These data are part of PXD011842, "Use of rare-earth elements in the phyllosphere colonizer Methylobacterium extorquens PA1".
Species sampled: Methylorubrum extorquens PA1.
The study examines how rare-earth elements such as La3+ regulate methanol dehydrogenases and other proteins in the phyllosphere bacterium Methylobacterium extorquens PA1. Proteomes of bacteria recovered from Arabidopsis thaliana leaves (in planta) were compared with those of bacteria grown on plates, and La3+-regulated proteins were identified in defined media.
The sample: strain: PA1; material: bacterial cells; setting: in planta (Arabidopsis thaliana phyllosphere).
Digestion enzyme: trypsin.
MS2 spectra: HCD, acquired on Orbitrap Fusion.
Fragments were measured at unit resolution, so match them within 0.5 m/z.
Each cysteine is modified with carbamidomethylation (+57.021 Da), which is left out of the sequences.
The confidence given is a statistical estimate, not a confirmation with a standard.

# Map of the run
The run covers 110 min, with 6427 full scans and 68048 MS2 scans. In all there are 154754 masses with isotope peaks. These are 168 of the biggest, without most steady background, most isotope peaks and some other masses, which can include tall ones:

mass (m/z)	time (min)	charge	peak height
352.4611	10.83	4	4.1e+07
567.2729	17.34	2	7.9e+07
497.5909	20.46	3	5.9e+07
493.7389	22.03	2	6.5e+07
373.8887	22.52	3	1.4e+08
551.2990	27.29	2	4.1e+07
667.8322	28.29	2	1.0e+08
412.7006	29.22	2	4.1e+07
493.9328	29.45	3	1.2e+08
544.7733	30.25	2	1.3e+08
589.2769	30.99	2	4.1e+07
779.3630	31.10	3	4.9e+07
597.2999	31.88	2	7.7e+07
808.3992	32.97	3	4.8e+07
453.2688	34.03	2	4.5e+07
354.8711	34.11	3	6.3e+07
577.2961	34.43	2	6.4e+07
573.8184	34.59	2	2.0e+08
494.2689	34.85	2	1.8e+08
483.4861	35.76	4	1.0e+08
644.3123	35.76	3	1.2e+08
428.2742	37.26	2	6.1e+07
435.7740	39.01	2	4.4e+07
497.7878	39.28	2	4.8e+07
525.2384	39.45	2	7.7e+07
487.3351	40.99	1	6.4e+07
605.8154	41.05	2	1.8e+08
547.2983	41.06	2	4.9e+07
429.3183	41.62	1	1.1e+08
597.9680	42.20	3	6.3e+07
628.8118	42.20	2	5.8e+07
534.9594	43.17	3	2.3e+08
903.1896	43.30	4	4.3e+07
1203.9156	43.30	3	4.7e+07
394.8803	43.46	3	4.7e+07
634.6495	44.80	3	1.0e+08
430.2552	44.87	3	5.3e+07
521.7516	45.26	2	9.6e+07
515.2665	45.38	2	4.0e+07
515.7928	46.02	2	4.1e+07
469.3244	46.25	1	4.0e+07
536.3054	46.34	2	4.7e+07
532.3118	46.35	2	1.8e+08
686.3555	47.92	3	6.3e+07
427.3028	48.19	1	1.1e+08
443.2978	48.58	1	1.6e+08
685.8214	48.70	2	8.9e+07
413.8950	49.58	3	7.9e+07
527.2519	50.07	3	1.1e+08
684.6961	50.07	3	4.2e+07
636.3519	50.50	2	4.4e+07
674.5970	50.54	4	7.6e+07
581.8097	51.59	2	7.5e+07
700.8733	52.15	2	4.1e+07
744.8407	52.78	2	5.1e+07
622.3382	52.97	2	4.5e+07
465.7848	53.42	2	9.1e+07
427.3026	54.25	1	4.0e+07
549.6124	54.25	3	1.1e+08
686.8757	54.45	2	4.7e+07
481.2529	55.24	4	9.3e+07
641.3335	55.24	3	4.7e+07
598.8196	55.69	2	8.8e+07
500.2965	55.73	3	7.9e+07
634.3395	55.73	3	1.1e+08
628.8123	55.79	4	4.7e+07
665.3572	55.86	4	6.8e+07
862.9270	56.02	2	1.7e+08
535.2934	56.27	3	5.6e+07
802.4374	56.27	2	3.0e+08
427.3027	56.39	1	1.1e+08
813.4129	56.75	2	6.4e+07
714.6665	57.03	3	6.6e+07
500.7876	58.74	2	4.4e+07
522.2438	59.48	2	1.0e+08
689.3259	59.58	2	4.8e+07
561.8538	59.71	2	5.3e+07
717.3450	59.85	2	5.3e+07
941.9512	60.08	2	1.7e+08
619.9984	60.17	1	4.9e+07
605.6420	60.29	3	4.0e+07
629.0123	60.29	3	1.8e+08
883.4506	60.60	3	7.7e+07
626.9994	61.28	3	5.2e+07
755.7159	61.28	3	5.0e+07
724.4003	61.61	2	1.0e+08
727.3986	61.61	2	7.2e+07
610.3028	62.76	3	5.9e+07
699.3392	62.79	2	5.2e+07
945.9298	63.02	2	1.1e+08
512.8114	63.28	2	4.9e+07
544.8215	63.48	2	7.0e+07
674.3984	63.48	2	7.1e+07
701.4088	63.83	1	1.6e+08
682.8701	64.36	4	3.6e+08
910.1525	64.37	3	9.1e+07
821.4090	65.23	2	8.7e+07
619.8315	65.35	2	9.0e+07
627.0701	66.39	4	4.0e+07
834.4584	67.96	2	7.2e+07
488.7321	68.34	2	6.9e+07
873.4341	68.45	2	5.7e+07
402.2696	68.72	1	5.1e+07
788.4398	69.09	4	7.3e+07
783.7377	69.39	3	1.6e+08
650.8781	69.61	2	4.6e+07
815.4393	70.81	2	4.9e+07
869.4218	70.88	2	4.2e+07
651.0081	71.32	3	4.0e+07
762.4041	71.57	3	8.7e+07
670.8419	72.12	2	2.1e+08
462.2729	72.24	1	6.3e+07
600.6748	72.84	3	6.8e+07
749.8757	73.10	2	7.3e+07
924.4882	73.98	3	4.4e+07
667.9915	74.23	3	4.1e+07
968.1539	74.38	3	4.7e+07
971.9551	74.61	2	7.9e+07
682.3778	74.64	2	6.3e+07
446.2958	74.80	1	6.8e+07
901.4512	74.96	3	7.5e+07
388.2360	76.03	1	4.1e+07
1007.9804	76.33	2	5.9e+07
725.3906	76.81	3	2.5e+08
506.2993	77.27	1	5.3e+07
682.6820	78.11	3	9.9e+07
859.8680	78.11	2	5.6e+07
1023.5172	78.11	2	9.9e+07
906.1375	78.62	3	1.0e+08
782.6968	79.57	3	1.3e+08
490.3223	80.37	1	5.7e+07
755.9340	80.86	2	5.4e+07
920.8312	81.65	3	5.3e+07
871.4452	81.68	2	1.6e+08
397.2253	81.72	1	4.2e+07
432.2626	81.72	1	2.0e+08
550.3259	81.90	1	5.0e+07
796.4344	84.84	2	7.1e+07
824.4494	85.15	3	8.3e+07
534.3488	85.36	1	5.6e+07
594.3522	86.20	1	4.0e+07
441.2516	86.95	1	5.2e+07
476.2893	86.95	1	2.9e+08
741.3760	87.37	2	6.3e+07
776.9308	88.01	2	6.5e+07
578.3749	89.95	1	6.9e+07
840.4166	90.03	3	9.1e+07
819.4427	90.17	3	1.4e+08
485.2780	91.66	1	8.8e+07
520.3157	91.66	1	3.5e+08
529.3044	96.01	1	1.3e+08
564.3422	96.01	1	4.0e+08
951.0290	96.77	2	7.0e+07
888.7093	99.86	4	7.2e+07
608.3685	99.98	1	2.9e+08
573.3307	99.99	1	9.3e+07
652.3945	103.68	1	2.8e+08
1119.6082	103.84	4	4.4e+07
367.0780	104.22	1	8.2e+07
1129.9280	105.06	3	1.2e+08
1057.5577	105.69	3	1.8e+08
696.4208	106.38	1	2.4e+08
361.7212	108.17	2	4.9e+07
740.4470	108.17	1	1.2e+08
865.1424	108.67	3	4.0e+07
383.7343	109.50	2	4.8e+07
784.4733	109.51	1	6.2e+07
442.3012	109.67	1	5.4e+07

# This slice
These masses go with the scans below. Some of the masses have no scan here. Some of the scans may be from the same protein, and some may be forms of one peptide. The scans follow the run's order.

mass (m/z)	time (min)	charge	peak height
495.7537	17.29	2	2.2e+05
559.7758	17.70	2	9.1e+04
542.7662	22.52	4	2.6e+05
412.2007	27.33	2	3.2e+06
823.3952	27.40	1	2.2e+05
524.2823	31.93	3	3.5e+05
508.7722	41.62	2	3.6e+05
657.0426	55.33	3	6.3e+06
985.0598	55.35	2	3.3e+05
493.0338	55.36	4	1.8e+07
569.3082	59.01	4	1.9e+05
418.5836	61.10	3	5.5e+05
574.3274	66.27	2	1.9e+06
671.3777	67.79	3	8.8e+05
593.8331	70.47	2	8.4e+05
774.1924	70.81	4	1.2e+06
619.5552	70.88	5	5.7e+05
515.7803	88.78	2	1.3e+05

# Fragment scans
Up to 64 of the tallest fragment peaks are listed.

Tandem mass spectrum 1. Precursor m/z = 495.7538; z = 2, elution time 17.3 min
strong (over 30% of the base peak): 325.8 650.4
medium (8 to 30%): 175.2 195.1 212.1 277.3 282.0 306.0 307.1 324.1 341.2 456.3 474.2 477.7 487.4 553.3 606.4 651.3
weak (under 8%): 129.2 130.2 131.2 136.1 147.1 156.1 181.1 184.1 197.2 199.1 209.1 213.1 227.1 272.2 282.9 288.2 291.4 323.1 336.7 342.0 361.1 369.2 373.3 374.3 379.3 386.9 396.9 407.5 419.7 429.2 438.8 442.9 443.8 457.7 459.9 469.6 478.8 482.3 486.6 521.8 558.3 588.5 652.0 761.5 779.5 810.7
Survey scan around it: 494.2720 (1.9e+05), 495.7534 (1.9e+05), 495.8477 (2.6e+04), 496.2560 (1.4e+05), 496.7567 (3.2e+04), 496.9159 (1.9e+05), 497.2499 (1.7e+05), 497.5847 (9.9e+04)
Ions assigned: y(1) 175.2; a(2) 184.1; b(2)-NH3 195.1; b(2) 212.1; y(2) 272.2; y(5)^2+ 277.3; b(3)-H2O 323.1; b(3)-NH3 324.1; y(6)^2+ 325.8; b(3) 341.2; y(4) 456.3; y(5) 553.3; y(6) 650.4; y(6) M+1 651.3; y(7)-H2O 761.5; y(7) 779.5
Match: NPEPPPSPR (confidence 99%)
From: Chromosome partitioning protein ParA (KEC54_03885, A0AAX3WK28, Methylorubrum extorquens)

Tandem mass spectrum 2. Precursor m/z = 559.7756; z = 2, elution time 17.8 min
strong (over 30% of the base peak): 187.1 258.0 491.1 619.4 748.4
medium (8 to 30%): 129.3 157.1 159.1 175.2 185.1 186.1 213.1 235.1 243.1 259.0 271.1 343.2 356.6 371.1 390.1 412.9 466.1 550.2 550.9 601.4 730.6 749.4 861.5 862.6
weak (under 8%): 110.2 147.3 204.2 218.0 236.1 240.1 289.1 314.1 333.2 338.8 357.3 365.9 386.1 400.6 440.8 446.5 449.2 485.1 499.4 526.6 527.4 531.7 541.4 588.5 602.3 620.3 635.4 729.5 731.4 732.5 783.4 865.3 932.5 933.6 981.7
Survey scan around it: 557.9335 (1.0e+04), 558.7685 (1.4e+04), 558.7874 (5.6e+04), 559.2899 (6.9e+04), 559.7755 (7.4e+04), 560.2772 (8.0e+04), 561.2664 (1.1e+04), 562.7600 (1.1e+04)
Ions assigned: y(1)-H2O 157.1; a(2) 159.1; y(1) 175.2; b(2) 187.1; b(3)-H2O 240.1; b(3) 258.0; y(2)-H2O 271.1; y(2) 289.1; a(4) 343.2; b(4) 371.1; y(3) 390.1; y(4) 491.1; p-H2O^2+ 550.9; y(5)-H2O 601.4; y(5) 619.4; y(5) M+1 620.3; b(7) 729.5; y(6) 748.4; y(6) M+1 749.4; y(7) 861.5; y(7) M+1 862.6; y(8) 932.5
Match: DAAIEQTTNR (confidence 99%)
From: Chromosome partitioning protein ParA (KEC54_03885, A0AAX3WK28, Methylorubrum extorquens)

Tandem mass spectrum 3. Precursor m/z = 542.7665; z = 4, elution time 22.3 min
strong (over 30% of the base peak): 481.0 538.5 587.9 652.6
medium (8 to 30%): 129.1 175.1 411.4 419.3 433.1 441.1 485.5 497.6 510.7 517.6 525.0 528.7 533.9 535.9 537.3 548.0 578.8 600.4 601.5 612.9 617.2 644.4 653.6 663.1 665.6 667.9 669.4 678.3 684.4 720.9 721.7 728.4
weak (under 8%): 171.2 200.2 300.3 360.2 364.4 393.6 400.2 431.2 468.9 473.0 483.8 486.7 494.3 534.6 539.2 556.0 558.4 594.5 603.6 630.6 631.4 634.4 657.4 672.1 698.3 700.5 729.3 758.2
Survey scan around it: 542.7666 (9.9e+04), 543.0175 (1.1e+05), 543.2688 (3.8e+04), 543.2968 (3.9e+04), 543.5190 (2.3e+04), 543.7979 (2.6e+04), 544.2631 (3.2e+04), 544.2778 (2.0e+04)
Ions assigned: y(1) 175.1; b(3) 400.2; b(7)^2+ 433.1; y(12)^3+ 481.0; b(8)^2+ 497.6; y(9)^2+ 537.3; p-H2O^4+ 538.5; y(10)^2+ 587.9; b(5) 600.4; b(10)^2+ 612.9; y(11)^2+ 652.6; b(17)^3+ 665.6; b(11)^2+ 669.4; y(12)^2+ 720.9; b(6) 728.4; b(6) M+1 729.3
Match: ERNEAQHETELSALRNDR (confidence 99%)
From: Chromosome partitioning protein ParA (KEC54_03885, A0AAX3WK28, Methylorubrum extorquens)

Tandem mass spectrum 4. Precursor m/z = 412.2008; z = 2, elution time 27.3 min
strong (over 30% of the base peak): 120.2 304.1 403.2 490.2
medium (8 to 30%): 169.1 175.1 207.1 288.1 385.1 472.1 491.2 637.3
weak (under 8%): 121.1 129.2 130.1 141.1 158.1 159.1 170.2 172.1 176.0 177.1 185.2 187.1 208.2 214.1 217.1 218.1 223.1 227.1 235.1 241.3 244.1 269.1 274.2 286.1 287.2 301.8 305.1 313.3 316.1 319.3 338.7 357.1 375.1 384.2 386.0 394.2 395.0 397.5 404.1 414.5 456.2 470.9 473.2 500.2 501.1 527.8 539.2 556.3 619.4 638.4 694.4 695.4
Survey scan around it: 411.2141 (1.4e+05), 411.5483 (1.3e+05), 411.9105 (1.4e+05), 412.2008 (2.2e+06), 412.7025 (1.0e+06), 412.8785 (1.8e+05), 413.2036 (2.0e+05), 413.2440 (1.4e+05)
Ions assigned: immonium F 120.2; a(2) 159.1; b(2)-H2O 169.1; y(1) 175.1; b(2) 187.1; y(2)-H2O 286.1; y(2)-NH3 287.2; y(2) 304.1; b(3)-H2O 316.1; y(3)-H2O 385.1; y(4)-H2O 472.1; y(4) 490.2; y(4) M+1 491.2; y(5) 637.3; y(5) M+1 638.4; y(6) 694.4; y(6) M+1 695.4
Match: EGFSVER (confidence 99%)
From: Large ribosomal subunit protein bL9 (rplI, A9W8G1, Methylorubrum extorquens)

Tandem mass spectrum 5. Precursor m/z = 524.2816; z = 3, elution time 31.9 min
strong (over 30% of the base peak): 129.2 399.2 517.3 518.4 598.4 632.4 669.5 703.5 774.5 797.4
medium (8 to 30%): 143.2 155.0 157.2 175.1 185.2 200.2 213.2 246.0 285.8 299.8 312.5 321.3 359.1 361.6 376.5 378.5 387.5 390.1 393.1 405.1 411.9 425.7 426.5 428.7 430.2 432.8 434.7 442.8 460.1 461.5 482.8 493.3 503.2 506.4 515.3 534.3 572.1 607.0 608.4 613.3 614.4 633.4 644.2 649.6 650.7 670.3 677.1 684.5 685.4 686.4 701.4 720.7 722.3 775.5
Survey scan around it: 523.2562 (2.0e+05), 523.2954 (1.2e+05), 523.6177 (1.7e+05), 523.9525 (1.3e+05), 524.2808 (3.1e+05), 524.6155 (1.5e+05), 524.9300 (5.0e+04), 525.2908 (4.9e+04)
Ions assigned: a(2) or y(1)-H2O 157.2; y(1) 175.1; b(2) 185.2; y(2) 246.0; b(5)^2+ 299.8; y(3) 359.1; b(7)^2+ 399.2; y(4) 430.2; b(8)^2+ 434.7; y(5) 517.3; b(5) 598.4; b(12)^2+ or y(12)-H2O^2+ 607.0; y(6)-H2O 614.4; y(6) 632.4; y(6) M+1 633.4; b(6) 669.5; b(6) M+1 670.3; y(7) 703.5; y(8) 774.5; y(8) M+1 775.5; b(7) 797.4
Match: ALRQEAQAADSALAR (confidence 99%)
From: Chromosome partitioning protein ParA (KEC54_03885, A0AAX3WK28, Methylorubrum extorquens)

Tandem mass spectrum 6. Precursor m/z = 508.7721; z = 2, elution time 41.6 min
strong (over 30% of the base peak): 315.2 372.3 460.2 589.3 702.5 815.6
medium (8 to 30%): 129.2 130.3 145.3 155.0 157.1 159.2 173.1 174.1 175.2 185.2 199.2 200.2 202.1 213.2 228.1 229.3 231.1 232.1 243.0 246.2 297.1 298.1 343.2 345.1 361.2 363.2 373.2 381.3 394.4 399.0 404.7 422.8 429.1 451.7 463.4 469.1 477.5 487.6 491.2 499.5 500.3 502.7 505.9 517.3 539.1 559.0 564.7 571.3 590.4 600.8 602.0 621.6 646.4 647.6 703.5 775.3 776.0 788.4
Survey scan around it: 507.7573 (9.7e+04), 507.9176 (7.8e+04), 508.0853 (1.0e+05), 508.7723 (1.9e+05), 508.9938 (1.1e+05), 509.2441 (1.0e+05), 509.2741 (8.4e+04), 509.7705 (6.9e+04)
Ions assigned: y(1)-H2O 157.1; y(1) 175.2; b(2) 202.1; y(2) 232.1; b(3)-H2O 297.1; b(3) 315.2; y(3) 361.2; y(4) 460.2; y(5) 589.3; y(5) M+1 590.4; y(6) 702.5; y(6) M+1 703.5; y(7) 815.6
Match: NSLLEVEGR (confidence 99%)
From: Chromosome partitioning protein ParA (KEC54_03885, A0AAX3WK28, Methylorubrum extorquens)

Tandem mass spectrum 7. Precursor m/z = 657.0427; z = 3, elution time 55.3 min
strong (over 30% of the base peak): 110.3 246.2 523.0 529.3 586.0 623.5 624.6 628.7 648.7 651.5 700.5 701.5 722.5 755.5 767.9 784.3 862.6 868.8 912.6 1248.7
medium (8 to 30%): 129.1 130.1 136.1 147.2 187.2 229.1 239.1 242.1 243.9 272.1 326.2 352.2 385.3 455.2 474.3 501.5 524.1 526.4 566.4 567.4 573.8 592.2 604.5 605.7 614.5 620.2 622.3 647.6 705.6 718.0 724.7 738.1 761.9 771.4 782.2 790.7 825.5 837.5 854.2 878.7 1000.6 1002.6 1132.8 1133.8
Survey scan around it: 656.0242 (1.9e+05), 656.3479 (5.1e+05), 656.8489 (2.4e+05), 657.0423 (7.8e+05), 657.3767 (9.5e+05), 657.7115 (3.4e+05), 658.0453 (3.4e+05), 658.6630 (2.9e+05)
Ions assigned: immonium H 110.3; y(1)-H2O 129.1; y(1) 147.2; a(2) 187.2; y(2) 246.2; b(3) 272.1; b(4) 385.3; y(4) 474.3; b(10)-H2O^2+ 501.5; y(9)^2+ 526.4; y(14)^3+ 529.3; y(16)^3+ 586.0; b(6) or y(17)^3+ 623.5; y(11)^2+ 624.6; p-H2O^3+ 651.5; y(6) 700.5; y(6) M+1 701.5; b(7) 722.5; y(13)^2+ 724.7; y(7) 837.5; b(16)^2+ 862.6; b(11) 1132.8; b(11) M+1 1133.8
Match: TLGLHTVPVTLHPEVEVK (confidence 99%)
From: Large ribosomal subunit protein bL9 (rplI, A9W8G1, Methylorubrum extorquens)

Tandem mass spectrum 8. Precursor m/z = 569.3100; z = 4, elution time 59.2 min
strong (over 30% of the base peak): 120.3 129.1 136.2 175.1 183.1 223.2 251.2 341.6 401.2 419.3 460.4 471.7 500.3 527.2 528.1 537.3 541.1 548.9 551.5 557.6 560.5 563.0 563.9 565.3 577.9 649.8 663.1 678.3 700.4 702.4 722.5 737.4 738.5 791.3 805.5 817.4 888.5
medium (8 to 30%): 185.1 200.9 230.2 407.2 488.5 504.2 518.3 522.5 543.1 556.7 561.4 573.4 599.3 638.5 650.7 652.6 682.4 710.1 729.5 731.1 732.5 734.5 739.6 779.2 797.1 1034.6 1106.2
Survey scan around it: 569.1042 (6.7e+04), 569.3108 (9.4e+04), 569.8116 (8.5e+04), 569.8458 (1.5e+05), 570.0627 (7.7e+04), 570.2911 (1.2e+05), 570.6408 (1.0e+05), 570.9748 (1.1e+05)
Ions assigned: immonium F 120.3; a(1) 129.1; b(2)^2+ 136.2; y(1) 175.1; b(3)^2+ or y(3)^2+ 200.9; y(3) 401.2; y(8)^2+ 460.4; b(13)^3+ 471.7; y(4) 500.3; b(5) 599.3; y(11)^2+ 638.5; b(12)^2+ 678.3; b(6)-H2O 682.4; b(6) 700.4; y(13)-H2O^2+ 729.5; y(6) 734.5; y(13)^2+ 738.5; y(9) 1034.6
Match: RNEAQTVAEKLDGQSFVLIR (confidence 99%)
From: Large ribosomal subunit protein bL9 (rplI, A9W8G1, Methylorubrum extorquens)

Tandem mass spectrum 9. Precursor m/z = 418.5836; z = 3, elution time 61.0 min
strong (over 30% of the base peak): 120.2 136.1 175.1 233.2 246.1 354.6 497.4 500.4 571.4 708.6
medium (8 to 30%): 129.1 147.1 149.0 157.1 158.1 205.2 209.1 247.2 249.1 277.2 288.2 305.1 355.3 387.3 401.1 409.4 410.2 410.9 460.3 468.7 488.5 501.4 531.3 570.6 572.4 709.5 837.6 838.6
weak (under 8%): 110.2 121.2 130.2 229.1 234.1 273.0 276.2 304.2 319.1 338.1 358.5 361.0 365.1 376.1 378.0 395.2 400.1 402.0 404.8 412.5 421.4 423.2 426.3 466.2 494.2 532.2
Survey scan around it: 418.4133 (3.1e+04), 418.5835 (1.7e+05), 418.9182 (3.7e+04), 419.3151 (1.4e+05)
Ions assigned: immonium H 110.2; immonium F 120.2; y(1)-H2O 157.1; y(1) 175.1; a(2) 233.2; y(2) 288.2; y(6)^2+ 354.6; b(7)^2+ 378.0; y(3) 387.3; y(8)^2+ 468.7; y(9)-H2O^2+ 488.5; y(9)^2+ 497.4; y(4) 500.4; y(4) M+1 501.4; b(10)-H2O^2+ 531.3; y(6) 708.6; y(6) M+1 709.5; y(7) 837.6; y(7) M+1 838.6
Match: IFGVEHALVLR (confidence 99%)
From: Fdh4B (fdh4B, A9QH36, Methylorubrum extorquens)

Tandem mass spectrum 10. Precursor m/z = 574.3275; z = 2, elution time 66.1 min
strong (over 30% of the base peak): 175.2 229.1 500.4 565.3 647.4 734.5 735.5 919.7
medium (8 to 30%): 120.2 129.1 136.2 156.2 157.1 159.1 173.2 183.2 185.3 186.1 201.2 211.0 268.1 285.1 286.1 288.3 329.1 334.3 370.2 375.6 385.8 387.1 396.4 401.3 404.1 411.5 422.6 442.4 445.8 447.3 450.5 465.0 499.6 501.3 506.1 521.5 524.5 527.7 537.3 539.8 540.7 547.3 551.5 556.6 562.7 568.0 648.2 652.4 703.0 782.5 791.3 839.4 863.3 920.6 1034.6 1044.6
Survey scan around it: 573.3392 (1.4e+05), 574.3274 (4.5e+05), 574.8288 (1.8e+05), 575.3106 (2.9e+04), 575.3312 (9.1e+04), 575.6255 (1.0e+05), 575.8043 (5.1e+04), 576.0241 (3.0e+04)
Relative to scan 8, this peptide measures about 1126.57 Da lighter. The peaks in common include scan 8's y(1), y(3), y(4), y(6) and y(9).
Ions assigned: immonium F 120.2; y(1)-H2O 157.1; y(1) 175.2; a(2) 201.2; b(2)-H2O 211.0; b(2) 229.1; b(3)-H2O 268.1; y(2) 288.3; y(3) 401.3; y(4) 500.4; p-H2O^2+ 565.3; y(5) 647.4; y(6) 734.5; y(6) M+1 735.5; y(8) 919.7; y(8) M+1 920.6; y(9) 1034.6
Match: LDGQSFVLIR (confidence 99%)
From: Large ribosomal subunit protein bL9 (rplI, A9W8G1, Methylorubrum extorquens)

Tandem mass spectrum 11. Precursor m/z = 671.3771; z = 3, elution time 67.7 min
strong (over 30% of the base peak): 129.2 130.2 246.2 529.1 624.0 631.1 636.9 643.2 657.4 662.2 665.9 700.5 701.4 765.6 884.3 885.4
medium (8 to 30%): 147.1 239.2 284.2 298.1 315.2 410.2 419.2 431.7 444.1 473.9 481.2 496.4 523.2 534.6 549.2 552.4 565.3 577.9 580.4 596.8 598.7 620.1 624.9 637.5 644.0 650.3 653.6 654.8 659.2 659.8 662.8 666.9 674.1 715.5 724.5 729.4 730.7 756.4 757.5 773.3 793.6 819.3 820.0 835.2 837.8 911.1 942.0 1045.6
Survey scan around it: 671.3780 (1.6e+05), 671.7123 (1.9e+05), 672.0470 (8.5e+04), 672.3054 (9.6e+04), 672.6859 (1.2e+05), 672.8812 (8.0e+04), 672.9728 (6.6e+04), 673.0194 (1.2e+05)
Against scan 7, the neutral mass is about 43.00 Da heavier. The peaks in common include that scan's y(1), y(2), y(6), y(13)^2+ and y(14)^3+. Moved by the same mass, divided by the ion's charge: scan 7's b(3) to 315.2, b(7) to 765.6, b(16)^2+ to 884.3.
Ions assigned: y(1)-H2O 129.2; y(1) 147.1; y(2) 246.2; b(3) 315.2; b(4)-H2O 410.2; y(7)^2+ 419.2; b(8)^2+ 431.7; b(9)^2+ 481.2; y(14)^3+ 529.1; b(5) 565.3; y(12)^2+ 674.1; y(6) 700.5; y(13)^2+ 724.5; b(7) 765.6; b(16)^2+ 884.3
Match: (carb)-TLGLHTVPVTLHPEVEVK (confidence 85%)
From: Large ribosomal subunit protein bL9 (rplI, A9W8G1, Methylorubrum extorquens)

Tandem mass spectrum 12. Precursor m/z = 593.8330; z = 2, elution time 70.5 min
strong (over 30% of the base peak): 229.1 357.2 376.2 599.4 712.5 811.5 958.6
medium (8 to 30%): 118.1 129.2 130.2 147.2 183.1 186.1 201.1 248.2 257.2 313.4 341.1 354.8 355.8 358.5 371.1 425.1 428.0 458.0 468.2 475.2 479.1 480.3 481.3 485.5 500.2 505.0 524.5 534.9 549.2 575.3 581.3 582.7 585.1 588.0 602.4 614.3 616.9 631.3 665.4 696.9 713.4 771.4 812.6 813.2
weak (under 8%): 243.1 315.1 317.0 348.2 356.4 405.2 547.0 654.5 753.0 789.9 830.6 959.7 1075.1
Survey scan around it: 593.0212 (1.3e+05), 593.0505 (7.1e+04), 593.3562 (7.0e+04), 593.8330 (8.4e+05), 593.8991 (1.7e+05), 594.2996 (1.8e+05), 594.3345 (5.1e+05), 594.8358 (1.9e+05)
Ions assigned: y(1) 147.2; a(2) 201.1; b(2) 229.1; y(2)-NH3 243.1; a(3) 348.2; y(3) 357.2; b(3) 376.2; b(4) 475.2; y(5) 599.4; y(6) 712.5; y(6) M+1 713.4; y(7) 811.5; y(7) M+1 812.6; b(7) 830.6; y(8) 958.6; y(8) M+1 959.7
Match: (carb)-GQFVLNQPIK (confidence 85%)
From: Large ribosomal subunit protein bL9 (rplI, A9W8G1, Methylorubrum extorquens)

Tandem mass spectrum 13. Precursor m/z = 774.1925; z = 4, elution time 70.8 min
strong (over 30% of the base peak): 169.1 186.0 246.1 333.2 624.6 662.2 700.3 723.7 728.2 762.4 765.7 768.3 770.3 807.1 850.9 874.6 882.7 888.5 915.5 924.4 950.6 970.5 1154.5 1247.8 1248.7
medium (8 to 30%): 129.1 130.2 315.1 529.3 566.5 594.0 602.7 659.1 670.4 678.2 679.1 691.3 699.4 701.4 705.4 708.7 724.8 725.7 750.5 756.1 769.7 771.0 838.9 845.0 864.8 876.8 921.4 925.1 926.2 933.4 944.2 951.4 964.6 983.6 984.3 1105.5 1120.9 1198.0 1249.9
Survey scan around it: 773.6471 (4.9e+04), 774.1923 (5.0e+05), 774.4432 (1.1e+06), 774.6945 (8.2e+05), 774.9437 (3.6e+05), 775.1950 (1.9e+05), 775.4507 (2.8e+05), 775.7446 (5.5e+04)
Compared with scan 7, this peptide measures about 1124.63 Da heavier. Shared peaks include scan 7's y(2), y(6) and y(14)^3+.
Ions assigned: y(1)-H2O 129.1; b(2)-NH3 169.1; b(2) 186.0; y(2) 246.1; b(3)-H2O 315.1; b(3) 333.2; y(14)^3+ 529.3; b(12)^2+ 670.4; y(6) 700.3; y(6) M+1 701.4; b(16)^2+ 874.6; y(24)^3+ 888.5; y(25)^3+ 921.4; b(17)^2+ 924.4; y(8) 950.6; y(8) M+1 951.4; y(26)^3+ 970.5; y(20)^2+ 1105.5; y(21)^2+ 1154.5; b(22)^2+ 1198.0; y(11) 1247.8; y(11) M+1 1248.7
Match: GQFVLNQPIKTLGLHTVPVTLHPEVEVK (confidence 99%)
From: Large ribosomal subunit protein bL9 (rplI, A9W8G1, Methylorubrum extorquens)

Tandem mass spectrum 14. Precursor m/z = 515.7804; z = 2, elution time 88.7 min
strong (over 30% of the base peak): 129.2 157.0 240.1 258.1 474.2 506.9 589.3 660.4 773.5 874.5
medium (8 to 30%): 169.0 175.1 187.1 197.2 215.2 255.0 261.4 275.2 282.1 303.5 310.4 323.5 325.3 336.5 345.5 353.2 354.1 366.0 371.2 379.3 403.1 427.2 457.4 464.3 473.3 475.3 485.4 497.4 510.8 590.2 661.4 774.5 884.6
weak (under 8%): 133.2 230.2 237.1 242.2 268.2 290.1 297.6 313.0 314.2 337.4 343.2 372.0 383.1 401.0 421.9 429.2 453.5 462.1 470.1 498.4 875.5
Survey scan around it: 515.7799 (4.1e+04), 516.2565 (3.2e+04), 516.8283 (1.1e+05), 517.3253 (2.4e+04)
Ions assigned: y(1)-H2O 157.0; b(2)-H2O 169.0; y(1) 175.1; b(2) 187.1; a(3) 230.2; b(3)-H2O 240.1; b(3) 258.1; a(4) 343.2; b(4)-H2O 353.2; b(4)-H2O M+1 354.1; b(4) 371.2; b(4) M+1 372.0; p-H2O^2+ 506.9; y(5) 660.4; y(5) M+1 661.4; y(6) 773.5; y(6) M+1 774.5
Match: VSAIENLER (confidence 60%)
From: Chromosome partitioning protein ParA (KEC54_03885, A0AAX3WK28, Methylorubrum extorquens), if the peptide is right

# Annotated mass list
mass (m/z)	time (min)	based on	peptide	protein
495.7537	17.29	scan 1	NPEPPPSPR	Chromosome partitioning protein ParA (A0AAX3WK28)
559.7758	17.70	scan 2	DAAIEQTTNR	Chromosome partitioning protein ParA (A0AAX3WK28)
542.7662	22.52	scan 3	ERNEAQHETELSALRNDR	Chromosome partitioning protein ParA (A0AAX3WK28)
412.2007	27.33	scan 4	EGFSVER	rplI
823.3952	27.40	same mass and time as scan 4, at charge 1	EGFSVER	rplI
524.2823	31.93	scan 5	ALRQEAQAADSALAR	Chromosome partitioning protein ParA (A0AAX3WK28)
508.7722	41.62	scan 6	NSLLEVEGR	Chromosome partitioning protein ParA (A0AAX3WK28)
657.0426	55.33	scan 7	TLGLHTVPVTLHPEVEVK	rplI
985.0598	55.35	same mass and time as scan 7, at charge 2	TLGLHTVPVTLHPEVEVK	rplI
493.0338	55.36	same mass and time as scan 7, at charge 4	TLGLHTVPVTLHPEVEVK	rplI
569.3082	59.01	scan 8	RNEAQTVAEKLDGQSFVLIR	rplI
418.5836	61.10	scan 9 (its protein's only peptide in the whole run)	IFGVEHALVLR	fdh4B (rests on one peptide)
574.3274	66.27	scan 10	LDGQSFVLIR	rplI
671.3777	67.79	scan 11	(carb)-TLGLHTVPVTLHPEVEVK	rplI
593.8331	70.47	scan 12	(carb)-GQFVLNQPIK	rplI
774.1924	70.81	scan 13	GQFVLNQPIKTLGLHTVPVTLHPEVEVK	rplI
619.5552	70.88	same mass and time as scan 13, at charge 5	GQFVLNQPIKTLGLHTVPVTLHPEVEVK	rplI
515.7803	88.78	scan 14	VSAIENLER (uncertain)	Chromosome partitioning protein ParA (A0AAX3WK28), if the peptide is right

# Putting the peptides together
- Scans 1, 2, 3, 5 and 6: 5 peptides of Chromosome partitioning protein ParA (KEC54_03885, A0AAX3WK28, Methylorubrum extorquens). These scans cover residues 27-35, 207-221, 233-241, 290-307 and 402-411 of its 515 residues. Scan 14 may belong here too.
- Scans 4, 7, 8, 10, 11, 12 and 13: 6 peptides of Large ribosomal subunit protein bL9 (rplI, A9W8G1, Methylorubrum extorquens). These scans cover residues 62-81 and 105-139 of its 190 residues.